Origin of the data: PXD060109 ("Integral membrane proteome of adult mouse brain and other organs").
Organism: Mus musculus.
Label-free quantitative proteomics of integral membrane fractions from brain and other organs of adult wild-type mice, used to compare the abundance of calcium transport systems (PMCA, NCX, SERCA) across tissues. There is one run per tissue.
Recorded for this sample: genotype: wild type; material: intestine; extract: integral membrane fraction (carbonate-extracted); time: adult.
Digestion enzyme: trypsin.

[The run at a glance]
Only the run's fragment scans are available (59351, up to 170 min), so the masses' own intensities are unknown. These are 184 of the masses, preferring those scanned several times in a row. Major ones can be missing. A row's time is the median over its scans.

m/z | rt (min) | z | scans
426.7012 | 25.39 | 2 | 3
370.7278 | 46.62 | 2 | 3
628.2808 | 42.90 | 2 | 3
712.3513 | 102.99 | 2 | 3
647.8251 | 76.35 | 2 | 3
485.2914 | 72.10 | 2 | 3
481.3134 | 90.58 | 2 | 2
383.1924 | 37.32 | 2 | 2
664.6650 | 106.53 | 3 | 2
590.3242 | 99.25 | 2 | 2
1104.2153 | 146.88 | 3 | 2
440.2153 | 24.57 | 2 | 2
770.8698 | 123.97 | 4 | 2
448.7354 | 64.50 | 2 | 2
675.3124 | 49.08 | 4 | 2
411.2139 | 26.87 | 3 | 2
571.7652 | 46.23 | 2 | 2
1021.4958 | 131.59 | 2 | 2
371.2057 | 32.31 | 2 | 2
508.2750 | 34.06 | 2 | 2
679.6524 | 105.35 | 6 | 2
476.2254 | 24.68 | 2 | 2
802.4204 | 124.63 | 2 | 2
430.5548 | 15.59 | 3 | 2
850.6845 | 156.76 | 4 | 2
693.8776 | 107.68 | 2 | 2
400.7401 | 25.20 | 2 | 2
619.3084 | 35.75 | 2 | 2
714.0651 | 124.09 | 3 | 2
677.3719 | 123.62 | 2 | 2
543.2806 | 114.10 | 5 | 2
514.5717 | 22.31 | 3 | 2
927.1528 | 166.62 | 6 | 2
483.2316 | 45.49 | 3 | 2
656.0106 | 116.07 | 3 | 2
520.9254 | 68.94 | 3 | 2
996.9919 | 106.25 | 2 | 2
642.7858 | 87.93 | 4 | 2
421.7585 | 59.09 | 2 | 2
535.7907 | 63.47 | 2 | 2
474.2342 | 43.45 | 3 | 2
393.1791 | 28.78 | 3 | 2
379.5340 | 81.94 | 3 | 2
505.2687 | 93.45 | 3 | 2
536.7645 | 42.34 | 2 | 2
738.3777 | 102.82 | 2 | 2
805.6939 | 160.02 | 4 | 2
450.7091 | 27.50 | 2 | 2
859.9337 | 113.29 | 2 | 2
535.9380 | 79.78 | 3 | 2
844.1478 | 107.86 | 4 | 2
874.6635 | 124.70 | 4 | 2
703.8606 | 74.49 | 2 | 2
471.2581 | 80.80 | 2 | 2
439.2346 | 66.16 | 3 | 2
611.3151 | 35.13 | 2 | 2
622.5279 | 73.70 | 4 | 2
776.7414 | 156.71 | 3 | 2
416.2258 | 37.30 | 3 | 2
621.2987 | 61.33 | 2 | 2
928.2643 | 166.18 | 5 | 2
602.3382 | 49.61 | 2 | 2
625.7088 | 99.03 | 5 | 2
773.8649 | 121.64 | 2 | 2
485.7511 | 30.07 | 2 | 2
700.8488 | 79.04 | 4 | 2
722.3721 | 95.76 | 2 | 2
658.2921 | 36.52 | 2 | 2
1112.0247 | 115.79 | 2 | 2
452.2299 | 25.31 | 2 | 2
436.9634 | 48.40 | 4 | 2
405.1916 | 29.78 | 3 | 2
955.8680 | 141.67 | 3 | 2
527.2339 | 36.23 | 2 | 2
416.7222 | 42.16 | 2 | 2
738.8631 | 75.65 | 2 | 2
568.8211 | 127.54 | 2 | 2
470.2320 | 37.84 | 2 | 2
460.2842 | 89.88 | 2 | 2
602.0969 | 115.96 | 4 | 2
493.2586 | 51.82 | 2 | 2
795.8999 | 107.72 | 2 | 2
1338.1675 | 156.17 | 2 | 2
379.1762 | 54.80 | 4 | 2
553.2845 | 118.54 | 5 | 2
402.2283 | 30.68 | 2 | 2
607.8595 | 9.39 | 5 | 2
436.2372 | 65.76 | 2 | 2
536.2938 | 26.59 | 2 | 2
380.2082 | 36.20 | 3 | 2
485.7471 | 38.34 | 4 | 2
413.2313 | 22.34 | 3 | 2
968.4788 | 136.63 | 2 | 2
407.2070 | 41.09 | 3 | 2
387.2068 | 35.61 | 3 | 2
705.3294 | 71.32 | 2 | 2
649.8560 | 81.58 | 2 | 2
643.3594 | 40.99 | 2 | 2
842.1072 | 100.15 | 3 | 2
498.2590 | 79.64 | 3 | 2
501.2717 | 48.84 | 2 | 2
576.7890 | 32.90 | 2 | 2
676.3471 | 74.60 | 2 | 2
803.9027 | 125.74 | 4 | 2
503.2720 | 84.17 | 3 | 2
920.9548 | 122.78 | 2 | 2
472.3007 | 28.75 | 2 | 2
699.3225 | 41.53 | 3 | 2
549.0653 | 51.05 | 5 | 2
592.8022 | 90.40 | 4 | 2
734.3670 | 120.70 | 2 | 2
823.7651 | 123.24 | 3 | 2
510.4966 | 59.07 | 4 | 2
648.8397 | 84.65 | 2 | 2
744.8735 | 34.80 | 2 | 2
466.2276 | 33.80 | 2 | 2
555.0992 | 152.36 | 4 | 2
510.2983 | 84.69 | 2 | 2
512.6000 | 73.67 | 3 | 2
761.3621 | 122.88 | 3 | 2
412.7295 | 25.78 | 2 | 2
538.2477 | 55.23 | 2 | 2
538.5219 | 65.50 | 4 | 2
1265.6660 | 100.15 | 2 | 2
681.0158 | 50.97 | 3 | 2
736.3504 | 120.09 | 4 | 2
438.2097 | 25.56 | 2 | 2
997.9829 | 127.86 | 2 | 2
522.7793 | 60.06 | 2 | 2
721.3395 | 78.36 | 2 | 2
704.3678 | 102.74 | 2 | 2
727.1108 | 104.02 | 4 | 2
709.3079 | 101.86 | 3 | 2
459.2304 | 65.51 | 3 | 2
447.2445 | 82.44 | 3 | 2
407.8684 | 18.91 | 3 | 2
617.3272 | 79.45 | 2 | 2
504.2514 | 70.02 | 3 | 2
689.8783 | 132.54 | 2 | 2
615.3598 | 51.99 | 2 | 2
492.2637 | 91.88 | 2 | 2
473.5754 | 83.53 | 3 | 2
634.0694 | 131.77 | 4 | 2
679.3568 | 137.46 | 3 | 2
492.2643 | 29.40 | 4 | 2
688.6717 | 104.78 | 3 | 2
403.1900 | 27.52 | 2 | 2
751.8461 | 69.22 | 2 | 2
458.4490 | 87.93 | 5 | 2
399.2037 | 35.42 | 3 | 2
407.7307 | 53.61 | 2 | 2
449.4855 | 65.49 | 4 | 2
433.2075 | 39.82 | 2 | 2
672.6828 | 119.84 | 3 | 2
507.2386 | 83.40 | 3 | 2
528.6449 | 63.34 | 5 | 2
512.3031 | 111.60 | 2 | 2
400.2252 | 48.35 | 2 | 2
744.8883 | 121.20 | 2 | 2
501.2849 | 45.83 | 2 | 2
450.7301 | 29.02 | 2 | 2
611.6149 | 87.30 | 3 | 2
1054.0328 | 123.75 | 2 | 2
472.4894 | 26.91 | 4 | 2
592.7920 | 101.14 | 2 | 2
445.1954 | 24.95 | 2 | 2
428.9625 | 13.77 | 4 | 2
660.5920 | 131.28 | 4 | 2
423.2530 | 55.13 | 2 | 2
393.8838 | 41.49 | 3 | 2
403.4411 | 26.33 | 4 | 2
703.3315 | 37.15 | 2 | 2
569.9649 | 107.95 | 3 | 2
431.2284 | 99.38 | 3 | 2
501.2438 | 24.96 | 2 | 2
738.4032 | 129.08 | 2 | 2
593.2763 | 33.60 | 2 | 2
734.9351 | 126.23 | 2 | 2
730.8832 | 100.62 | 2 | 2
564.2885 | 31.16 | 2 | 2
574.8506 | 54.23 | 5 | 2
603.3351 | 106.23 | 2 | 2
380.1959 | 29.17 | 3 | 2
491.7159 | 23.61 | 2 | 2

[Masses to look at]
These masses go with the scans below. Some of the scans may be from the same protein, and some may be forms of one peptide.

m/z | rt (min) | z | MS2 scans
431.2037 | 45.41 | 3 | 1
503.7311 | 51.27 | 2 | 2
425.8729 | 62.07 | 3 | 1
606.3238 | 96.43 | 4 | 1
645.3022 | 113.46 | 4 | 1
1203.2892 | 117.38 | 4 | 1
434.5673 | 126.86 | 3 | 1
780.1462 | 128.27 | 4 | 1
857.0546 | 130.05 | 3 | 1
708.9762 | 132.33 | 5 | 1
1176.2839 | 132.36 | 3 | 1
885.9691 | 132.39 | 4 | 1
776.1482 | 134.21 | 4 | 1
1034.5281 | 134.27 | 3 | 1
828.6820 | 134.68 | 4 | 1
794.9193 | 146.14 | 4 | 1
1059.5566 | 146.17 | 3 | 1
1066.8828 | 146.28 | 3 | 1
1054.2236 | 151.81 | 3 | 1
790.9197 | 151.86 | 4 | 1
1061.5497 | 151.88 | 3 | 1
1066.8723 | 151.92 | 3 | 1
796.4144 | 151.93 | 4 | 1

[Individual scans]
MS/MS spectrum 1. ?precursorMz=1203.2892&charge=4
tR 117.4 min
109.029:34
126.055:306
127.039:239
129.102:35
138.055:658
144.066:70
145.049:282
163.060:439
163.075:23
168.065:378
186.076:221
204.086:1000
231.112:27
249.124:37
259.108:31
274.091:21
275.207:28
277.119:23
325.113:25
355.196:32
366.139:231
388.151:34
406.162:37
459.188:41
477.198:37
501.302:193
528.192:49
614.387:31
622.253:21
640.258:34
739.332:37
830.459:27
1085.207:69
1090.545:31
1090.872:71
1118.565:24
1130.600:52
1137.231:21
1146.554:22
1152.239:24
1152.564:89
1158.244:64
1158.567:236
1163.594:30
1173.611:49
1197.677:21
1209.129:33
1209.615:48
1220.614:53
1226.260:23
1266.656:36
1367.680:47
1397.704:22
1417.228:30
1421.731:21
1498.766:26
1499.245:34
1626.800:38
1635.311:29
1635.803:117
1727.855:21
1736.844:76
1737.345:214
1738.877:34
Peptide call: EFEAYVNASGEHGIVVFSLGSM(ox)VSEIPEKK, glycosylated (about 1541 Da of glycan, composition uncertain)
Match confidence: 90%
From: UDP-glucuronosyltransferase 1A7 (Ugt1a7, Q6ZQM8) (or a close relative)
Identified fragments: 204.086 HexNAc, 138.055 HexNAc fragment, 168.065 HexNAc-2H2O, 366.139 HexHexNAc, 186.076 HexNAc-H2O, 1737.345 Y1(2+) M+1, 501.302 y4, 1736.844 Y1(2+), 1090.872 Y0(3+) M+1, 144.066 HexNAc fragment, 1158.244 Y1(3+), 1220.614 y11, 528.192 Hex2HexNAc, 1173.611 y22(2+), 459.188 b4-18, 406.162 b3, 739.332 b6, 477.198 b4, 249.124 a2, 129.102 y1-18, 640.258 b5, 388.151 b3-18, 1209.129 y23(2+), 355.196 internal PEK, 614.387 y5, 1090.545 Y0(3+), 259.108 b2-18, 1163.594 y10, 1635.311 Y0(2+), 275.207 y2, 830.459 y7, 277.119 b2, 1146.554 y10-17, 622.253 b5-18

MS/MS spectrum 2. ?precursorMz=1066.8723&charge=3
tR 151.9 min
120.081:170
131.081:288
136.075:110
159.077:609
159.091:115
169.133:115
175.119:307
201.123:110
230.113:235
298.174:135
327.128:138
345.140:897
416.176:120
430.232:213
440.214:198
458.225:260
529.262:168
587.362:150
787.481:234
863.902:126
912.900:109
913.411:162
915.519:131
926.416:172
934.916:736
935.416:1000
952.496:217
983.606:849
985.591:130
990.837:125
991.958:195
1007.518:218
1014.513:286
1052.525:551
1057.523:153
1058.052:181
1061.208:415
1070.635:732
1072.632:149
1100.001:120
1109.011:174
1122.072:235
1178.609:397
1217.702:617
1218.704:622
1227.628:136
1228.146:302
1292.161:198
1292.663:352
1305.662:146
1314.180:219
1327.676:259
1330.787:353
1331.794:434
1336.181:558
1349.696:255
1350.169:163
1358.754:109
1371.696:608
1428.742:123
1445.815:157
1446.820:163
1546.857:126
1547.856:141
Peptide call: not identified

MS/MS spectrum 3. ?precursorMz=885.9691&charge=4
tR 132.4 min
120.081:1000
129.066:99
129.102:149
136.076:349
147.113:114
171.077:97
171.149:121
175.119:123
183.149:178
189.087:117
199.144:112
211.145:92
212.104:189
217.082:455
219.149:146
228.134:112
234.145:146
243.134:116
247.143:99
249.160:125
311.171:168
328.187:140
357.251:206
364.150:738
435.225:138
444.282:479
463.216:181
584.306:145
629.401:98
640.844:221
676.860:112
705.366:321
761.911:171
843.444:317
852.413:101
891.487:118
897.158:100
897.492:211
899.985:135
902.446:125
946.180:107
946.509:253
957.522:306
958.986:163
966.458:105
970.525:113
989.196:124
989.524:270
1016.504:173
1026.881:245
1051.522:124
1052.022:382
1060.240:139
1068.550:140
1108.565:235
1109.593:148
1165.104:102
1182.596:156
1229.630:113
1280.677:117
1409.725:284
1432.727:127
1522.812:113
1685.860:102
Peptide call: TDFVLEFPRPVMPNVIYIGGINC(pam)HQGKPLSK
Match confidence: 70%
Lower-ranked matches: other (30%)
From: UDP-glucuronosyltransferase 1A7 (Ugt1a7, Q6ZQM8), if the peptide is right
Identified fragments: 120.081 imm. F, 364.150 b3, 444.282 y4, 217.082 b2, 136.076 imm. Y, 705.366 y13(2+), 843.444 y15(2+), 1409.725 y13, 989.524 y26(3+) M+1, 946.509 y25(3+) M+1, 1026.881 y27(3+), 897.492 y24(3+) M+1, 212.104 internal PN, 463.216 b4, 183.149 internal PL-28, 761.911 y14(2+), 311.171 internal PNV, 1182.596 y10, 129.102 y1-18, 219.149 internal FV-28, 234.145 y2, 1068.550 y9, 435.225 a4, 899.985 y16(2+), 1432.727 b12, 1051.522 y9-17, 989.196 y26(3+), 189.087 a2, 243.134 internal LE, 147.113 y1, 1522.812 y14, 676.860 y12(2+), 228.134 internal IN, 946.180 y25(3+), 1685.860 y15, 852.413 b7, 897.158 y24(3+), 247.143 internal FV, 629.401 y6, 211.145 internal PL

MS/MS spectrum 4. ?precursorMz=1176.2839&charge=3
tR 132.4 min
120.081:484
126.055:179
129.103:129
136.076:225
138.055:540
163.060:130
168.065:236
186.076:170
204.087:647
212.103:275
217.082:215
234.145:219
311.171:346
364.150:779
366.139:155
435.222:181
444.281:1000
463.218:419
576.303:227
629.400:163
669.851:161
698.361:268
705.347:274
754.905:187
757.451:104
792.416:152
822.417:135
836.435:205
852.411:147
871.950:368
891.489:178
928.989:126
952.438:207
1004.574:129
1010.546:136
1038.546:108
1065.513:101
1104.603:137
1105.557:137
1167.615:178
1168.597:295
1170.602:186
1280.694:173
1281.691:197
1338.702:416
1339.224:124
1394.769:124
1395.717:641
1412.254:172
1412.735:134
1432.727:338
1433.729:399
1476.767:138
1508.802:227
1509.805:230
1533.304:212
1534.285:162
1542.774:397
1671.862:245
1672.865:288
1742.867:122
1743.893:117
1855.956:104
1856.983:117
Peptide call: TDFVLEFPRPVMPNVIYIGGINC(cam)HQGKPLSK
Match confidence: 99%
From: UDP-glucuronosyltransferase 1A7 (Ugt1a7, Q6ZQM8)
Identified fragments: 444.281 y4, 364.150 b3, 1395.717 y13, 120.081 imm. F, 463.218 b4, 1338.702 y12, 1433.729 b12 M+1, 871.950 b15(2+), 311.171 internal PNV, 1432.727 b12, 1168.597 y10, 1672.865 y15 M+1, 212.103 internal PN, 705.347 b6, 698.361 y13(2+), 1671.862 y15, 1509.805 y14 M+1, 576.303 b5, 1508.802 y14, 136.076 imm. Y, 234.145 y2, 217.082 b2, 836.435 y15(2+), 754.905 y14(2+), 1170.602 p-17(3+), 435.222 a4, 1280.694 y23-18(2+), 629.400 y6, 669.851 y12(2+), 852.411 b7, 1105.557 b9, 822.417 b14(2+), 129.103 y1-18, 757.451 y7

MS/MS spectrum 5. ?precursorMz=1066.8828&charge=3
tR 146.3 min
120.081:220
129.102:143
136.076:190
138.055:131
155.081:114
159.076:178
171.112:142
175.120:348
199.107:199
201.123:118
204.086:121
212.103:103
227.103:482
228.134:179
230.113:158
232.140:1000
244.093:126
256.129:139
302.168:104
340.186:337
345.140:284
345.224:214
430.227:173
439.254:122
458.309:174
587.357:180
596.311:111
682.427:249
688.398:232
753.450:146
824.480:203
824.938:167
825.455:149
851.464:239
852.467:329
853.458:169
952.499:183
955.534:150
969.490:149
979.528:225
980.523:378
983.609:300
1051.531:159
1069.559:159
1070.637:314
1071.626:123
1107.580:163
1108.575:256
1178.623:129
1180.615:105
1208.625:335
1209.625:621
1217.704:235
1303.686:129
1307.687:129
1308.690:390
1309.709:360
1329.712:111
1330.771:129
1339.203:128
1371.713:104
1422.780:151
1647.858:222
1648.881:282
Peptide call: SAADIASEVLQTPVTM(ox)TDLFSPVSIWLLR with a sodium ion in place of a proton (+21.982 Da) (unlocalised)
Match confidence: 35%
Lower-ranked matches: other (65%)
From: UDP-glucuronosyltransferase 1A7 (Ugt1a7, Q6ZQM8), if the peptide is right
Identified fragments: 175.120 y1, 1070.637 y9, 983.609 y8, 345.140 b4, 1217.704 y10, 120.081 imm. F, 587.357 y4, 159.076 b2, 230.113 b3, 1330.771 y11, 212.103 b3-18

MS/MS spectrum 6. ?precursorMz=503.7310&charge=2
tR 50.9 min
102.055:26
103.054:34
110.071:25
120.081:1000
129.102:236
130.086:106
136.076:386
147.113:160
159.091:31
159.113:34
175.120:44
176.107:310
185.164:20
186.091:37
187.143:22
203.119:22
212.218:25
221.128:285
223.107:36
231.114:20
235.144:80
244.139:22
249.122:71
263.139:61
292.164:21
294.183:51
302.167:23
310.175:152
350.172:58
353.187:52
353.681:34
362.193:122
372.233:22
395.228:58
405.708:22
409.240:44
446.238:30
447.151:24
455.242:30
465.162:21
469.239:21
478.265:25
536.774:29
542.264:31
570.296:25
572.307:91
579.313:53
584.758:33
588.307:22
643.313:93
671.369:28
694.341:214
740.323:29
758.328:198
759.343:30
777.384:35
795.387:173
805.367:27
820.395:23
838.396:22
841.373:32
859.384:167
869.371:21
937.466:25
Peptide call: FTDTM(ox)TFK
Match confidence: 99%
From: UDP-glucuronosyltransferase 1A7 (Ugt1a7, Q6ZQM8)
Identified fragments: 120.081 imm. F, 221.128 a2, 129.102 y1-18, 694.341 y6-64, 758.328 y6, 795.387 y7-64, 859.384 y7, 147.113 y1, 130.086 y1-17, 643.313 y5, 249.122 b2, 395.228 y3, 579.313 y5-64, 294.183 y2, 841.373 y7-18, 542.264 y4, 740.323 y6-18, 478.265 y4-64, 465.162 internal TDTM(ox), 231.114 b2-18

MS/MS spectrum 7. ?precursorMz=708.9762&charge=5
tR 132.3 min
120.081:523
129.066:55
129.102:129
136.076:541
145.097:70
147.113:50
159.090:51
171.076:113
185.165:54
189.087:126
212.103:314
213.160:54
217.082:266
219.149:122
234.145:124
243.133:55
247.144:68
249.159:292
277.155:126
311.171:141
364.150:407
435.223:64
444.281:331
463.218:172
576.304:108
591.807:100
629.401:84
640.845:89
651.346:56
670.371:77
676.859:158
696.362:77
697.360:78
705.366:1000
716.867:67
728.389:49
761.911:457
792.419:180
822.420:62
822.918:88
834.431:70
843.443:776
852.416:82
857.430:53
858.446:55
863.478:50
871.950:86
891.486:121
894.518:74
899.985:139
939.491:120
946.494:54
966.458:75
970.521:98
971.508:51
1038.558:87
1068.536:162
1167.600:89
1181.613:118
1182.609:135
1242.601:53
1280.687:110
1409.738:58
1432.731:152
Against scan 4, the neutral mass is about 14.01 Da heavier. The peaks in common include scan 4's b5, b7, b12, b14(2+), b15(2+), y2, y4 and y6. Shifted by that mass, divided by the ion's charge: that scan's y10 to 1182.609, y12(2+) to 676.859, y13 to 1409.738, y13(2+) to 705.366, y14(2+) to 761.911.
Peptide call: TDFVLEFPRPVMPNVIYIGGINC(pam)HQGKPLSK
Match confidence: 75%
Lower-ranked matches: other (25%)
From: UDP-glucuronosyltransferase 1A7 (Ugt1a7, Q6ZQM8), if the peptide is right
Identified fragments: 705.366 y13(2+), 843.443 y15(2+), 136.076 imm. Y, 120.081 imm. F, 761.911 y14(2+), 364.150 b3, 444.281 y4, 212.103 internal PN, 249.159 internal IY-28, 217.082 b2, 463.218 b4, 676.859 y12(2+), 1432.731 b12, 311.171 internal PNV, 899.985 y16(2+), 1182.609 y10, 129.102 y1-18, 189.087 a2, 277.155 internal IY, 234.145 y2, 219.149 internal FV-28, 576.304 b5, 591.807 y10(2+), 822.918 b14(2+) M+1, 871.950 b15(2+), 629.401 y6, 852.416 b7, 696.362 y13-18(2+), 894.518 y8, 834.431 y15-18(2+), 247.144 internal FV, 716.867 b12(2+), 435.223 a4, 822.420 b14(2+), 1409.738 y13, 651.346 b11(2+), 243.133 internal LE, 213.160 internal VL, 185.165 internal VL-28, 147.113 y1

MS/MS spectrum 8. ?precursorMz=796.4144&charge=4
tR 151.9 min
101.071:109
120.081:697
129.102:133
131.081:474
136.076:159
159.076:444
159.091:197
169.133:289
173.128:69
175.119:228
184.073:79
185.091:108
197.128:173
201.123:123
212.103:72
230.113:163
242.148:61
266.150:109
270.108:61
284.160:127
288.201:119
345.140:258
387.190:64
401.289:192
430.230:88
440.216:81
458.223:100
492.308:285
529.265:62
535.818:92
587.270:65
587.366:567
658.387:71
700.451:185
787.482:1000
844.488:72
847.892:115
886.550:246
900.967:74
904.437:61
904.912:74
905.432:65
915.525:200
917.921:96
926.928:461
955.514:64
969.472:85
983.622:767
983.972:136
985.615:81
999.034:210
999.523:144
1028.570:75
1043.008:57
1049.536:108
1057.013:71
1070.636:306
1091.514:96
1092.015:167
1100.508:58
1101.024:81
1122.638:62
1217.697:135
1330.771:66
Peptide call: SAADIASEVLQTPVTMTDLFSPVSIWLLR with a sodium ion in place of a proton (+21.982 Da); the site is not settled
Match confidence: 90%
From: UDP-glucuronosyltransferase 1A7 (Ugt1a7, Q6ZQM8)
Identified fragments: 787.482 y6, 120.081 imm. F, 587.366 y4, 131.081 a2, 159.076 b2, 1070.636 y9, 169.133 internal PV-28, 492.308 y8(2+), 345.140 b4, 886.550 y7, 175.119 y1, 999.034 y17(2+), 159.091 imm. W, 401.289 y3, 700.451 y5, 197.128 internal PV, 230.113 b3, 1217.697 y10, 284.160 internal SPV, 201.123 internal VT, 288.201 y2, 266.150 internal SPV-18, 101.071 imm. Q, 1049.536 y18(2+), 185.091 internal SP, 458.223 b5, 535.818 y9(2+), 430.230 a5, 440.216 b5-18, 900.967 y15(2+), 212.103 b3-18, 173.128 internal VT-28, 1330.771 y11, 387.190 internal DIAS, 529.265 b6, 242.148 internal LQ

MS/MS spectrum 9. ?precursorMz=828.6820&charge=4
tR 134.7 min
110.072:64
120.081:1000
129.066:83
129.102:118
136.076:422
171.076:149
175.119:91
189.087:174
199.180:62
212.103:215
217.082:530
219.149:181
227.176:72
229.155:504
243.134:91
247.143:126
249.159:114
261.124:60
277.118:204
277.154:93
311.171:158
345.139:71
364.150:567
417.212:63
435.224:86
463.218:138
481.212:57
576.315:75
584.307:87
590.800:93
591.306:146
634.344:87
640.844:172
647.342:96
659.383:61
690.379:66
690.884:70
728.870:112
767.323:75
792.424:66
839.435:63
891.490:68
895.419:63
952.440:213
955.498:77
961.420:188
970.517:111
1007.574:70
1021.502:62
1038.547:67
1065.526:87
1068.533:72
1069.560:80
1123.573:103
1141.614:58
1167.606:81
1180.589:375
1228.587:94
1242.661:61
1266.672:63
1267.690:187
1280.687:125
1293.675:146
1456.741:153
Against scan 4, this peptide measures about 215.13 Da lighter. Shared peaks include that scan's b2, b3 and b4. Shifted by that mass, divided by the ion's charge: scan 4's y4 to 229.155 (y2 here), y12 to 1123.573 (y10 here), y13 to 1180.589 (y11 here), y13(2+) to 590.800 (y11(2+) here), y14 to 1293.675 (y12 here).
Peptide call: TDFVLEFPRPVMPNVIYIGGINC(cam)HQGKPL
Match confidence: 90%
From: UDP-glucuronosyltransferase 1A7 (Ugt1a7, Q6ZQM8)
Identified fragments: 120.081 imm. F, 364.150 b3, 217.082 b2, 229.155 y2, 136.076 imm. Y, 1180.589 y11, 212.103 internal PN, 277.118 internal EF, 219.149 internal FV-28, 189.087 a2, 311.171 internal PNV, 1456.741 y13, 1293.675 y12, 463.218 b4, 247.143 internal FV, 249.159 internal IY-28, 728.870 y13(2+), 1123.573 y10, 647.342 y12(2+), 277.154 internal IY, 590.800 y11(2+), 243.134 internal LE, 435.224 a4, 110.072 imm. H

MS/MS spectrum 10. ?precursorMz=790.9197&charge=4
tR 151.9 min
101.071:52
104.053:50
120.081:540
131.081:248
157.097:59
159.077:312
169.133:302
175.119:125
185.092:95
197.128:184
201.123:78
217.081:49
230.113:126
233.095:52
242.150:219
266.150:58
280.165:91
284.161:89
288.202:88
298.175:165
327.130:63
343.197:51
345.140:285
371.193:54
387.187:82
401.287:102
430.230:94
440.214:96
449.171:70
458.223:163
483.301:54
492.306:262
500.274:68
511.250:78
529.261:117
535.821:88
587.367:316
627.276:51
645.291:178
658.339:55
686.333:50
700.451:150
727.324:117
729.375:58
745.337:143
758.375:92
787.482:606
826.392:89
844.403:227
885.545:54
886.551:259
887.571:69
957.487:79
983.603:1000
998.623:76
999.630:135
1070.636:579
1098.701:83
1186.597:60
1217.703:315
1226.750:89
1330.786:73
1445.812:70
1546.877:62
Compared with scan 8, this peptide measures about 21.98 Da lighter. Shared peaks include scan 8's y5, y6, y7, y8(2+), y9, y9(2+), y10 and y11.
Peptide call: SAADIASEVLQTPVTMTDLFSPVSIWLLR
Match confidence: 99%
From: UDP-glucuronosyltransferase 1A7 (Ugt1a7, Q6ZQM8)
Identified fragments: 983.603 y8, 787.482 y6, 1070.636 y9, 120.081 imm. F, 587.367 y4, 1217.703 y10, 159.077 b2, 169.133 internal PV-28, 345.140 b4, 492.306 y8(2+), 886.551 y7, 131.081 a2, 844.403 b9, 242.150 internal LQ, 197.128 internal PV, 645.291 internal PVTMTD, 298.175 internal TPV, 458.223 b5, 700.451 y5, 745.337 b8, 230.113 b3, 175.119 y1, 529.261 b6, 727.324 b8-18, 401.287 y3, 440.214 b5-18, 185.092 internal SP, 430.230 a5, 280.165 internal TPV-18, 284.161 internal SPV, 826.392 b9-18, 288.202 y2, 535.821 y9(2+), 387.187 internal DIAS, 957.487 b10, 511.250 b6-18, 201.123 internal VT, 1330.786 y11, 1445.812 y12, 449.171 internal TMTD, 327.130 b4-18, 1186.597 b12, 157.097 internal SP-28, 266.150 internal SPV-18, 483.301 y8-18(2+), 371.193 internal AADI, 101.071 imm. Q, 233.095 internal TM, 343.197 internal LQT, 104.053 imm. M, 217.081 internal SE

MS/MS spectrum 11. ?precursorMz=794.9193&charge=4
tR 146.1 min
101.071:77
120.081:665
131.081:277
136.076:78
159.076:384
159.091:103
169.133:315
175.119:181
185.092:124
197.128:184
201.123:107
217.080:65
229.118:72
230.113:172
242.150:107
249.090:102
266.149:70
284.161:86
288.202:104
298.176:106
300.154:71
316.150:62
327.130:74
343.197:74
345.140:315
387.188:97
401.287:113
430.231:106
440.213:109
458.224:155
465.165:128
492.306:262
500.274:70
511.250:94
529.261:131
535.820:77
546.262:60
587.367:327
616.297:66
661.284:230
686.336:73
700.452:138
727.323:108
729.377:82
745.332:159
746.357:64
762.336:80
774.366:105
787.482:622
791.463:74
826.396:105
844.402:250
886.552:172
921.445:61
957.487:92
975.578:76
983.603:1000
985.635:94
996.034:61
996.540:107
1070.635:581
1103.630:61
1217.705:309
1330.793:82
Against scan 10, the neutral mass is about 16.00 Da heavier. Recurring here: scan 10's y6, y7, y8, y8(2+), y9, y9(2+), y10 and y11.
Peptide call: SAADIASEVLQTPVTM(ox)TDLFSPVSIWLLR
Match confidence: 99%
From: UDP-glucuronosyltransferase 1A7 (Ugt1a7, Q6ZQM8)
Identified fragments: 983.603 y8, 120.081 imm. F, 787.482 y6, 1070.635 y9, 159.076 b2, 587.367 y4, 169.133 internal PV-28, 345.140 b4, 1217.705 y10, 131.081 a2, 492.306 y8(2+), 844.402 b9, 661.284 internal PVTM(ox)TD, 197.128 internal PV, 175.119 y1, 886.552 y7, 230.113 b3, 745.332 b8, 458.224 b5, 700.452 y5, 529.261 b6, 465.165 internal TM(ox)TD, 185.092 internal SP, 401.287 y3, 440.213 b5-18, 727.323 b8-18, 201.123 internal VT, 996.540 y17(2+) M+1, 242.150 internal LQ, 298.176 internal TPV, 430.231 a5, 826.396 b9-18, 288.202 y2, 159.091 imm. W, 249.090 internal TM(ox), 387.188 internal DIAS, 511.250 b6-18, 957.487 b10, 284.161 internal SPV, 1330.793 y11, 101.071 imm. Q, 535.820 y9(2+), 327.130 b4-18, 343.197 internal LQT, 229.118 internal DI, 300.154 internal ADI, 266.149 internal SPV-18, 616.297 b7, 217.080 internal SE, 316.150 internal SEV, 996.034 y17(2+), 546.262 internal PVTM(ox)T

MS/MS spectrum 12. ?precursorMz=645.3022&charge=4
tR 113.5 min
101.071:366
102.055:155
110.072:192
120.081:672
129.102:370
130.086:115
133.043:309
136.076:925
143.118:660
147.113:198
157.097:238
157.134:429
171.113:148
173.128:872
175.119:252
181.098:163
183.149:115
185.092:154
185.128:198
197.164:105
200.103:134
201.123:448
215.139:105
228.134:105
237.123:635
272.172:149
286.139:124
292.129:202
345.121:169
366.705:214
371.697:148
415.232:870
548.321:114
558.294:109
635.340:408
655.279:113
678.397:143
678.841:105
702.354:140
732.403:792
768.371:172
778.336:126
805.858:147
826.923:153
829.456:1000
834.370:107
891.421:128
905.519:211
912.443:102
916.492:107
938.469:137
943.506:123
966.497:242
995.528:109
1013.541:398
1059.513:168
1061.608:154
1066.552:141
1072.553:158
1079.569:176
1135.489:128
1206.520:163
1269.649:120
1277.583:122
Peptide call: GIFC(cam)HYLEDAAQC(cam)PSPPSYIPR
Match confidence: 99%
From: UDP-glucuronosyltransferase 1A7 (Ugt1a7, Q6ZQM8)
Identified fragments: 829.456 y7, 136.076 imm. Y, 415.232 y7(2+), 732.403 y6, 120.081 imm. F, 143.118 a2, 1013.541 y9, 101.071 imm. Q, 133.043 imm. C(cam), 175.119 y1, 157.097 internal PS-28, 366.705 y6(2+), 110.072 imm. H, 345.121 internal C(cam)PS, 1206.520 b10, 102.055 imm. E, 185.092 internal PS, 272.172 y2, 171.113 b2, 200.103 internal AQ, 1135.489 b9, 891.421 b7, 778.336 b6, 548.321 y4, 995.528 y9-18, 558.294 internal PPSYI, 916.492 y8
Another precursor seems to contribute: DIGVNIYAIGVR/2 at m/z 645.36, with 286.139 b3, 678.397 y6, 905.519 y8, 1061.608 y10

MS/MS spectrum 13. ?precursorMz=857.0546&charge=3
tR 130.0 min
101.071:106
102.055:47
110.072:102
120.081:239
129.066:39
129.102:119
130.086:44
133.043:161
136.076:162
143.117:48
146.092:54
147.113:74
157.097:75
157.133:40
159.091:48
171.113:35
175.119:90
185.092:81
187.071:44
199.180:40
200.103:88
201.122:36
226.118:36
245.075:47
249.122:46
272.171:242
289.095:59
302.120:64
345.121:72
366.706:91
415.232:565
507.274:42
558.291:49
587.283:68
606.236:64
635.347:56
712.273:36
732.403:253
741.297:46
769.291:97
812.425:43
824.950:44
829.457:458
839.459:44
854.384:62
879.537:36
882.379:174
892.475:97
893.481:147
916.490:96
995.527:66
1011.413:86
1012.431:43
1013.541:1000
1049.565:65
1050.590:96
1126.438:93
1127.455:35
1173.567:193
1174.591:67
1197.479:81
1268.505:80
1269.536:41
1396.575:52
Against scan 12, this peptide measures about 9.04 Da lighter. Recurring here: scan 12's y1, y2, y6, y6(2+), y7, y7(2+), y8 and y9. Moved by the same mass: scan 12's b6 to 769.291, b7 to 882.379, b9 to 1126.438, b10 to 1197.479.
Peptide call: GIFC(triox)HYLEDAAQC(cam)PSPPSYIPR
Match confidence: 85%
Lower-ranked matches: other (15%)
From: UDP-glucuronosyltransferase 1A7 (Ugt1a7, Q6ZQM8)
Identified fragments: 1013.541 y9, 415.232 y7(2+), 829.457 y7, 732.403 y6, 272.171 y2, 120.081 imm. F, 1173.567 y10, 882.379 b7, 136.076 imm. Y, 133.043 imm. C(cam), 101.071 imm. Q, 110.072 imm. H, 769.291 b6, 916.490 y8, 1126.438 b9, 366.706 y6(2+), 175.119 y1, 200.103 internal AQ, 1011.413 b8, 185.092 internal PS, 1197.479 b10, 1268.505 b11, 157.097 internal PS-28, 345.121 internal C(cam)PS, 587.283 y10(2+), 995.527 y9-18, 606.236 b5, 854.384 a7, 289.095 internal QC(cam), 635.347 y5, 1396.575 b12, 558.291 internal PPSYI, 143.117 a2, 102.055 imm. E, 245.075 internal ED, 741.297 a6, 187.071 internal DA, 812.425 y7-17, 507.274 y9(2+), 171.113 b2

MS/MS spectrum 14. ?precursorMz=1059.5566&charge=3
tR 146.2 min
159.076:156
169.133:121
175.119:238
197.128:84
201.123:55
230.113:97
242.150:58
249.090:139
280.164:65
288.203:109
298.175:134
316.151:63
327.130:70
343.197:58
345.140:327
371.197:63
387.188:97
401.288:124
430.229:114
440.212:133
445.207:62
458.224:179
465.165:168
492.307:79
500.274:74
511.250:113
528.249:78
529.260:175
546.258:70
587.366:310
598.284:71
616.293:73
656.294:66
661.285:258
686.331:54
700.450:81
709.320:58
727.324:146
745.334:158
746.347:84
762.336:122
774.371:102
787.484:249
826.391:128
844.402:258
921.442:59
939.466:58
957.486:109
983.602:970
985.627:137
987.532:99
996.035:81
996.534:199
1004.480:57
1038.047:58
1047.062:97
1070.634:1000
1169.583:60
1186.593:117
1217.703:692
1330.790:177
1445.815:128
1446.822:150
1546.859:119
The same neutral mass as scan 11, in a different charge state and at about the same time. Shared peaks include that scan's y5, y6, y8, y8(2+), y9, y10, y11 and y17(2+).
Peptide call: SAADIASEVLQTPVTM(ox)TDLFSPVSIWLLR
Match confidence: 99%
From: UDP-glucuronosyltransferase 1A7 (Ugt1a7, Q6ZQM8)
Identified fragments: 1070.634 y9, 983.602 y8, 1217.703 y10, 345.140 b4, 587.366 y4, 661.285 internal PVTM(ox)TD, 844.402 b9, 787.484 y6, 175.119 y1, 458.224 b5, 1330.790 y11, 529.260 b6, 465.165 internal TM(ox)TD, 745.334 b8, 159.076 b2, 1446.822 y12 M+1, 727.324 b8-18, 249.090 internal TM(ox), 298.175 internal TPV, 440.212 b5-18, 1445.815 y12, 826.391 b9-18, 401.288 y3, 169.133 internal PV-28, 1546.859 y13, 1186.593 b12, 430.229 a5, 511.250 b6-18, 288.203 y2, 957.486 b10, 230.113 b3, 387.188 internal DIAS, 197.128 internal PV, 700.450 y5, 996.035 y17(2+), 492.307 y8(2+), 616.293 b7, 598.284 b7-18, 327.130 b4-18, 546.258 internal PVTM(ox)T, 280.164 internal TPV-18, 316.151 internal SEV, 343.197 internal LQT, 242.150 internal LQ, 1038.047 y18-17(2+), 201.123 internal VT

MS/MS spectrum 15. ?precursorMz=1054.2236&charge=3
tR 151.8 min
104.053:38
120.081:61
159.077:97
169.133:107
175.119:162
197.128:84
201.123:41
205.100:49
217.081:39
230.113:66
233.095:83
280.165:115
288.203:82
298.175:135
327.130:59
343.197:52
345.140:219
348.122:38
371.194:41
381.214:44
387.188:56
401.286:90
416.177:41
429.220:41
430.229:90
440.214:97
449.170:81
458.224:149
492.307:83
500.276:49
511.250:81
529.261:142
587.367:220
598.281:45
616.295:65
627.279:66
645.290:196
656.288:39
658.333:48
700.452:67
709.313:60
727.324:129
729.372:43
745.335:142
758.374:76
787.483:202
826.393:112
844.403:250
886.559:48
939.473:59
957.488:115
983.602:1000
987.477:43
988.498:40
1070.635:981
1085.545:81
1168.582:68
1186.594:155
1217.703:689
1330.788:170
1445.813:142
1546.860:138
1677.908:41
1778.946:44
The same neutral mass as scan 10, in a different charge state and at about the same time. The peaks in common include scan 10's y5, y6, y8, y8(2+), y9, y10, y11 and y12.
Peptide call: SAADIASEVLQTPVTMTDLFSPVSIWLLR
Match confidence: 99%
From: UDP-glucuronosyltransferase 1A7 (Ugt1a7, Q6ZQM8)
Identified fragments: 983.602 y8, 1070.635 y9, 1217.703 y10, 844.403 b9, 587.367 y4, 345.140 b4, 787.483 y6, 645.290 internal PVTMTD, 1330.788 y11, 175.119 y1, 1186.594 b12, 458.224 b5, 745.335 b8, 1445.813 y12, 529.261 b6, 1546.860 y13, 298.175 internal TPV, 727.324 b8-18, 957.488 b10, 280.165 internal TPV-18, 826.393 b9-18, 169.133 internal PV-28, 440.214 b5-18, 159.077 b2, 401.286 y3, 430.229 a5, 197.128 internal PV, 492.307 y8(2+), 233.095 internal TM, 288.203 y2, 511.250 b6-18, 1085.545 b11, 449.170 internal TMTD, 1168.582 b12-18, 700.452 y5, 230.113 b3, 616.295 b7, 120.081 imm. F, 327.130 b4-18, 939.473 b10-18, 387.188 internal DIAS, 343.197 internal LQT, 205.100 internal TM-28, 598.281 b7-18, 1778.946 y15, 371.194 internal AADI, 201.123 internal VT, 1677.908 y14, 217.081 internal SE, 104.053 imm. M, 348.122 internal MTD

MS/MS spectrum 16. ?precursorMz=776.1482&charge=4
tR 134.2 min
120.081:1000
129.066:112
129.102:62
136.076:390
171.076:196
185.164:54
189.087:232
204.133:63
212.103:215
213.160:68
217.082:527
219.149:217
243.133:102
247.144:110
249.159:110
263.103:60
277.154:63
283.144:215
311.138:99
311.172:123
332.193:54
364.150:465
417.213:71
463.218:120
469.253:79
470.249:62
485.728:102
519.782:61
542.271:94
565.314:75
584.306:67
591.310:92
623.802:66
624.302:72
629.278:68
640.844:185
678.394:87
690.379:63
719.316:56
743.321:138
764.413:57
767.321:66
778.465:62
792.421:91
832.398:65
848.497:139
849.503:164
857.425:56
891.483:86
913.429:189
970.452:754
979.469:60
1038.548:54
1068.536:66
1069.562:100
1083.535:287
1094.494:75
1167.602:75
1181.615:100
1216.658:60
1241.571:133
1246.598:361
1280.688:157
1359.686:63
Against scan 9, this peptide measures about 210.14 Da lighter. Shared peaks include scan 9's b2, b3 and b4. Moved by the same mass, divided by the ion's charge: that scan's y10 to 913.429 (y8 here), y11 to 970.452 (y9 here), y11(2+) to 485.728 (y9(2+) here), y12 to 1083.535 (y10 here), y12(2+) to 542.271 (y10(2+) here).
Peptide call: TDFVLEFPRPVMPNVIYIGGINC(cam)HQGK
Match confidence: 99%
From: UDP-glucuronosyltransferase 1A7 (Ugt1a7, Q6ZQM8)
Identified fragments: 120.081 imm. F, 970.452 y9, 217.082 b2, 364.150 b3, 136.076 imm. Y, 1246.598 y11, 1083.535 y10, 189.087 a2, 219.149 internal FV-28, 212.103 internal PN, 913.429 y8, 743.321 y6, 311.172 internal PNV, 463.218 b4, 247.144 internal FV, 249.159 internal IY-28, 243.133 internal LE, 485.728 y9(2+), 542.271 y10(2+), 469.253 y4, 624.302 y11(2+) M+1, 213.160 internal VL, 629.278 y5, 1068.536 y19-17(2+), 623.802 y11(2+), 1359.686 y12, 277.154 internal IY, 204.133 y2, 129.102 y1-18, 263.103 internal DF, 185.164 internal VL-28, 332.193 y3

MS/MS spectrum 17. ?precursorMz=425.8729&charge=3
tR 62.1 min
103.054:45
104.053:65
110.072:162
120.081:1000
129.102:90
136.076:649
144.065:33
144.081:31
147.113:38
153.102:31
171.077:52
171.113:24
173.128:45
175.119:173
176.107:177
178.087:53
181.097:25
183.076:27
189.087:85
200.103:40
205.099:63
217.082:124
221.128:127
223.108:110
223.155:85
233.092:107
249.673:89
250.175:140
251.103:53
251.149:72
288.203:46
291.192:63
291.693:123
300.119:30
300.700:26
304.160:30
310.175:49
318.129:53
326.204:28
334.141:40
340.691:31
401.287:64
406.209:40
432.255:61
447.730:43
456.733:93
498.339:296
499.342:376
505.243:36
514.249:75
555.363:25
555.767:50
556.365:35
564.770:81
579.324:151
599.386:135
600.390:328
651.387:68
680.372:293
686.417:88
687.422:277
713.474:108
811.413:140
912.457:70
Peptide call: FTDTMTFKER
Match confidence: 99%
From: UDP-glucuronosyltransferase 1A7 (Ugt1a7, Q6ZQM8)
Identified fragments: 120.081 imm. F, 680.372 y5, 175.119 y1, 579.324 y4, 811.413 y6, 221.128 a2, 456.733 y7(2+), 564.770 y9(2+), 514.249 y8(2+), 912.457 y7, 104.053 imm. M, 432.255 y3, 318.129 internal TDT, 555.767 y9-18(2+), 447.730 y7-18(2+), 406.209 y6(2+), 334.141 internal TMT, 505.243 y8-18(2+), 340.691 y5(2+), 300.119 internal TDT-18, 304.160 y2
Another precursor seems to contribute: YSTPLIR/2 at m/z 425.24, with 251.103 b2, 288.203 y2, 401.287 y3, 498.339 y4, 599.386 y5, 686.417 y6

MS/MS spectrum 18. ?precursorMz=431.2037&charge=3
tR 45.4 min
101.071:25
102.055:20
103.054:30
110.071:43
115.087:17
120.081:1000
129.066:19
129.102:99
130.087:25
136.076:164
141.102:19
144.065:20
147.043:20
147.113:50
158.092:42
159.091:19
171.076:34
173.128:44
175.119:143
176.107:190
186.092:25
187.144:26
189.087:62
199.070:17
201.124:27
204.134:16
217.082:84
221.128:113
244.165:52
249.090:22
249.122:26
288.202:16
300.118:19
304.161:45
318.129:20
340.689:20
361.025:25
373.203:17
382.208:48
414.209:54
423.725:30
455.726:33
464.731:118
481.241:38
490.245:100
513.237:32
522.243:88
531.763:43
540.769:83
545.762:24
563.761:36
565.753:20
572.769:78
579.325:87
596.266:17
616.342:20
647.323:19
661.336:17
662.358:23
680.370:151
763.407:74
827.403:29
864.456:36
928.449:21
Compared with scan 17, this peptide measures about 15.99 Da heavier. Shared peaks include scan 17's y1, y2, y4, y5 and y5(2+). Shifted by that mass, divided by the ion's charge: that scan's y6 to 827.403, y6(2+) to 414.209, y7 to 928.449, y7(2+) to 464.731, y8(2+) to 522.243.
Peptide call: FTDTM(ox)TFKER
Match confidence: 99%
From: UDP-glucuronosyltransferase 1A7 (Ugt1a7, Q6ZQM8)
Identified fragments: 120.081 imm. F, 680.370 y5, 175.119 y1, 464.731 y7(2+), 221.128 a2, 490.245 y8-64(2+), 522.243 y8(2+), 579.325 y4, 217.082 internal TD, 540.769 y9-64(2+), 572.769 y9(2+), 763.407 y6-64, 189.087 internal TD-28, 414.209 y6(2+), 382.208 y6-64(2+), 304.161 y2, 158.092 y1-17, 563.761 y9-18(2+), 864.456 y7-64, 455.726 y7-18(2+), 513.237 y8-18(2+), 827.403 y6, 249.122 b2, 662.358 y5-18, 249.090 internal TM(ox), 928.449 y7, 318.129 internal TDT, 102.055 imm. E, 340.689 y5(2+), 300.118 internal TDT-18, 199.070 internal TD-18

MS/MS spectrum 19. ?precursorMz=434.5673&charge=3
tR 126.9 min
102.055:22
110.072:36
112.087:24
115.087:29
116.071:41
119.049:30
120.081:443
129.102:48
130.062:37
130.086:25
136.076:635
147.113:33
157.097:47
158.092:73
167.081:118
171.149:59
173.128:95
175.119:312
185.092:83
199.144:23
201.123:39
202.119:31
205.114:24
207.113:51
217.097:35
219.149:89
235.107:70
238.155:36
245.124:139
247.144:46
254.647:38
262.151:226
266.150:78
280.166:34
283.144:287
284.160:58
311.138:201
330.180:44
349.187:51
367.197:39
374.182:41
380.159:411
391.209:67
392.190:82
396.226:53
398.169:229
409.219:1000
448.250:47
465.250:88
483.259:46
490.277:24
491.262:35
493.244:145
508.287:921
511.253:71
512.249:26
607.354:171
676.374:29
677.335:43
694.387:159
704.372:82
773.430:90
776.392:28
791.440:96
Peptide call: YFSLPSVVFSR
Match confidence: 99%
From: UDP-glucuronosyltransferase 1A7 (Ugt1a7, Q6ZQM8)
Identified fragments: 409.219 y3, 508.287 y4, 136.076 imm. Y, 120.081 imm. F, 380.159 b3-18, 175.119 y1, 283.144 a2, 398.169 b3, 262.151 y2, 311.138 b2, 607.354 y5, 694.387 y6, 493.244 b4-18, 245.124 y2-17, 167.081 internal PS-18, 791.440 y7, 173.128 internal SL-28, 773.430 y7-18, 219.149 internal VF-28, 185.092 internal PS, 392.190 y3-17, 266.150 internal PSV-18, 158.092 y1-17, 511.253 b4, 235.107 internal FS, 391.209 y3-18, 171.149 internal VV-28, 284.160 internal PSV, 396.226 y7(2+), 207.113 internal FS-28, 157.097 internal PS-28, 483.259 a4, 247.144 internal VF, 201.123 internal SL, 254.647 y4(2+), 491.262 y4-17, 217.097 internal FS-18, 676.374 y6-18, 776.392 b7-18, 112.087 imm. R-17, 205.114 y3(2+), 490.277 y4-18, 199.144 internal VV

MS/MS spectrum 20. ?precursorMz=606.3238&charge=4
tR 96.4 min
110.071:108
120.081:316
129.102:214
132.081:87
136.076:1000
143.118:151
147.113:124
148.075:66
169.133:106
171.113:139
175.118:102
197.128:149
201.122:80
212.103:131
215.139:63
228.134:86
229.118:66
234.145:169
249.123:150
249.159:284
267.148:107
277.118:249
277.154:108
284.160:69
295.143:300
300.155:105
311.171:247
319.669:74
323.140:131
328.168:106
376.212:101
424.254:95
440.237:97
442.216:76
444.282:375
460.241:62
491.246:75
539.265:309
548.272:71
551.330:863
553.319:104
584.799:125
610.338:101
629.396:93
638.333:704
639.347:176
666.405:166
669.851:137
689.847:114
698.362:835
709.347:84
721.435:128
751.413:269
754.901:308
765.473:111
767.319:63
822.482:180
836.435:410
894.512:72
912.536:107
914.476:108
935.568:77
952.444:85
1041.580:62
Against scan 4, the neutral mass is about 1104.56 Da lighter. The peaks in common include scan 4's y2, y4, y6, y12(2+), y13(2+), y14(2+) and y15(2+). Shifted by that mass: scan 4's b12 to 328.168 (b3 here).
Peptide call: PVMPNVIYIGGINC(cam)HQGKPLSK
Match confidence: 99%
From: UDP-glucuronosyltransferase 1A7 (Ugt1a7, Q6ZQM8)
Identified fragments: 136.076 imm. Y, 698.362 y13(2+), 638.333 b6, 836.435 y15(2+), 444.282 y4, 539.265 b5, 754.901 y14(2+), 249.159 internal IY-28, 751.413 b7, 311.171 internal PNV, 129.102 y1-18, 234.145 y2, 143.118 internal IG-28, 197.128 b2, 171.113 internal IG, 669.851 y12(2+), 212.103 internal PN, 584.799 y10(2+), 147.113 y1, 689.847 y13-17(2+), 277.154 internal IY, 914.476 b8, 110.071 imm. H, 169.133 a2, 328.168 b3, 610.338 a6, 424.254 internal PNVI, 629.396 y6, 228.134 internal IN, 201.122 internal LS, 894.512 y8

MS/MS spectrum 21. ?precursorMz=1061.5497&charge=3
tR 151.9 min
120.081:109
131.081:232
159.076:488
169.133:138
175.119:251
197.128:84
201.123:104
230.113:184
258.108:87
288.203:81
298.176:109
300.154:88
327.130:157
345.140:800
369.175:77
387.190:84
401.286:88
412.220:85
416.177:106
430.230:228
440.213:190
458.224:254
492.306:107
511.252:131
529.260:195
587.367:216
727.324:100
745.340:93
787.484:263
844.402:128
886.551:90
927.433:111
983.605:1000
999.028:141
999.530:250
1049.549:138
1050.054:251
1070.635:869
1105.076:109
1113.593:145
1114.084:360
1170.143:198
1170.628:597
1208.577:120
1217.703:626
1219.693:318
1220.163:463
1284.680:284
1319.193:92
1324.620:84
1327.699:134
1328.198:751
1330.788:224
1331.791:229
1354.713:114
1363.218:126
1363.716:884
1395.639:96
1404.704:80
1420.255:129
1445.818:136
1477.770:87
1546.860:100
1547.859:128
The same neutral mass and time as scan 8, whose y6, y7, y8(2+), y9, y10, y11, y17(2+) and y18(2+) are here too. So it is probably the same peptide, although on its own this scan gives no match.
Peptide call: unidentified

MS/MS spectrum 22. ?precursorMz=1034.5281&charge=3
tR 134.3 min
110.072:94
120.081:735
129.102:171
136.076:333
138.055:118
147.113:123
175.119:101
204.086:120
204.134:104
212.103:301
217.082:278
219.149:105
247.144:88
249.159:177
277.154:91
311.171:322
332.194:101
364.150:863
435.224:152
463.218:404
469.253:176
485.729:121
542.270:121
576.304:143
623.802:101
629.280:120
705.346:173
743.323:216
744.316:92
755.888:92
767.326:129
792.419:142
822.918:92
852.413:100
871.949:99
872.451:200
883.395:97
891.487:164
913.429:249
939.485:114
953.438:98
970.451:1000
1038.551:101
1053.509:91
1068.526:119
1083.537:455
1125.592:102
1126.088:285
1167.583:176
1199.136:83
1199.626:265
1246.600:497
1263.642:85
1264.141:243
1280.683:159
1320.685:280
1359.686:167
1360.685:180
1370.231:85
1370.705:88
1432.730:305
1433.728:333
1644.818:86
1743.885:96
The same neutral mass as scan 16, in a different charge state and at about the same time. Shared peaks include that scan's y8, y9, y9(2+), y10, y10(2+), y11, y11(2+) and y12.
Peptide call: TDFVLEFPRPVMPNVIYIGGINC(cam)HQGK
Match confidence: 99%
From: UDP-glucuronosyltransferase 1A7 (Ugt1a7, Q6ZQM8)
Identified fragments: 970.451 y9, 364.150 b3, 120.081 imm. F, 1246.600 y11, 1083.537 y10, 463.218 b4, 136.076 imm. Y, 1433.728 b12 M+1, 311.171 internal PNV, 1432.730 b12, 212.103 internal PN, 217.082 b2, 913.429 y8, 1264.141 y22(2+) M+1, 743.323 y6, 872.451 b15(2+) M+1, 1360.685 y12 M+1, 249.159 internal IY-28, 469.253 y4, 705.346 b6, 129.102 y1-18, 1359.686 y12, 435.224 a4, 576.304 b5, 147.113 y1, 542.270 y10(2+), 485.729 y9(2+), 629.280 y5, 219.149 internal FV-28, 204.134 y2, 1125.592 y20(2+), 623.802 y11(2+), 332.194 y3, 852.413 b7, 871.949 b15(2+), 110.072 imm. H, 277.154 internal IY, 247.144 internal FV, 1263.642 y22(2+)

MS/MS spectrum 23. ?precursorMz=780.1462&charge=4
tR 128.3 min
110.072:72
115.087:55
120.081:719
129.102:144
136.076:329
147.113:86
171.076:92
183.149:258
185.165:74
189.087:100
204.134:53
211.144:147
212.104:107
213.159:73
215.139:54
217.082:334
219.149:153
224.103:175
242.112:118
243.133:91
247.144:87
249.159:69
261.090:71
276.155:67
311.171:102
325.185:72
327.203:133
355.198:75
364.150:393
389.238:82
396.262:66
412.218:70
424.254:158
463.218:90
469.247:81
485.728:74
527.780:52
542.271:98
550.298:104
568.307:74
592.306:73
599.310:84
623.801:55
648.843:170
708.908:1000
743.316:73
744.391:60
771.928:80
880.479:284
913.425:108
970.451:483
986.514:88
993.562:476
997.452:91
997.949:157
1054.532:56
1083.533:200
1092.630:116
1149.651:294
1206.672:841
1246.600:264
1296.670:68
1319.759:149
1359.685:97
Relative to scan 16, this peptide measures about 15.99 Da heavier. Shared peaks include scan 16's y8, y9, y9(2+), y10, y10(2+), y11, y11(2+) and y12.
Peptide call: TDFVLEFPRPVM(ox)PNVIYIGGINC(cam)HQGK
Match confidence: 65%
Lower-ranked matches: TDFVLEFP(ox)RPVMPNVIYIGGINC(cam)HQGK (10%); TDFVLEFPRP(ox)VMPNVIYIGGINC(cam)HQGK (10%); TDFVLEFPRPVMP(ox)NVIYIGGINC(cam)HQGK (10%)
The peaks do not settle the modification site.
From: UDP-glucuronosyltransferase 1A7 (Ugt1a7, Q6ZQM8)
Identified fragments, assuming the first: 120.081 imm. F, 970.451 y9, 364.150 b3, 217.082 b2, 136.076 imm. Y, 1246.600 y11, 1083.533 y10, 424.254 internal PNVI, 129.102 y1-18, 327.203 internal NVI, 913.425 y8, 311.171 internal PNV, 189.087 a2, 542.271 y10(2+), 1359.685 y12, 463.218 b4, 147.113 y1, 469.247 y4, 485.728 y9(2+), 110.072 imm. H, 623.801 y11(2+), 204.134 y2

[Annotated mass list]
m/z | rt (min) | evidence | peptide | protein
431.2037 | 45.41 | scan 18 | FTDTM(ox)TFKER | Ugt1a7
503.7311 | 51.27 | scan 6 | FTDTM(ox)TFK | Ugt1a7
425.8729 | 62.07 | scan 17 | FTDTMTFKER | Ugt1a7
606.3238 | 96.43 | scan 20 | PVMPNVIYIGGINC(cam)HQGKPLSK | Ugt1a7
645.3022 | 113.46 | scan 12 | GIFC(cam)HYLEDAAQC(cam)PSPPSYIPR | Ugt1a7
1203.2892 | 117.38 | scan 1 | EFEAYVNASGEHGIVVFSLGSM(ox)VSEIPEKK plus an N-glycan near 1541 Da; its composition is open | Ugt1a7 (or a close relative)
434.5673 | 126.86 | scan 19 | YFSLPSVVFSR | Ugt1a7
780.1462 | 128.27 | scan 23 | TDFVLEFPRPVM(ox)PNVIYIGGINC(cam)HQGK (site uncertain) | Ugt1a7
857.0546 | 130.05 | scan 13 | GIFC(triox)HYLEDAAQC(cam)PSPPSYIPR | Ugt1a7
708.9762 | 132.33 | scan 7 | TDFVLEFPRPVMPNVIYIGGINC(pam)HQGKPLSK (uncertain) | Ugt1a7, if the peptide is right
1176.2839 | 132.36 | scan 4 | TDFVLEFPRPVMPNVIYIGGINC(cam)HQGKPLSK | Ugt1a7
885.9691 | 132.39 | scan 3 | TDFVLEFPRPVMPNVIYIGGINC(pam)HQGKPLSK (uncertain) | Ugt1a7, if the peptide is right
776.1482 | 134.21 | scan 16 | TDFVLEFPRPVMPNVIYIGGINC(cam)HQGK | Ugt1a7
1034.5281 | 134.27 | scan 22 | TDFVLEFPRPVMPNVIYIGGINC(cam)HQGK | Ugt1a7
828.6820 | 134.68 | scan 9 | TDFVLEFPRPVMPNVIYIGGINC(cam)HQGKPL | Ugt1a7
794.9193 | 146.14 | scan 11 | SAADIASEVLQTPVTM(ox)TDLFSPVSIWLLR | Ugt1a7
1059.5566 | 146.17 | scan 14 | SAADIASEVLQTPVTM(ox)TDLFSPVSIWLLR | Ugt1a7
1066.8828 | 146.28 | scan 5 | SAADIASEVLQTPVTM(ox)TDLFSPVSIWLLR, carrying a sodium ion in place of a proton (+21.982 Da) at an undetermined site (only a guess) | Ugt1a7, if the peptide is right
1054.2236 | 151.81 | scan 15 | SAADIASEVLQTPVTMTDLFSPVSIWLLR | Ugt1a7
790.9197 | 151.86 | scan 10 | SAADIASEVLQTPVTMTDLFSPVSIWLLR | Ugt1a7
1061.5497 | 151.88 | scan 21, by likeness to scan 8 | SAADIASEVLQTPVTMTDLFSPVSIWLLR and a sodium ion in place of a proton (+21.982 Da), position not fixed by the fragments | Ugt1a7
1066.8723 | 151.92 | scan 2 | unlabelled | -
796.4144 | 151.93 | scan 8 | SAADIASEVLQTPVTMTDLFSPVSIWLLR with a sodium ion in place of a proton (+21.982 Da); the site is not settled | Ugt1a7

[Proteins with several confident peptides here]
- Scans 1, 4, 6, 8, 9, 10, 11, 12, 13, 14, 15, 16, 17, 18, 19, 20, 22 and 23: 10 peptides of UDP-glucuronosyltransferase 1A7 (Ugt1a7, Q6ZQM8). These scans cover residues 161-193, 198-207 and 227-316 of its 531 residues. 1 of the peptides could also come from a close relative. Scans 3, 5 and 7 may belong here too.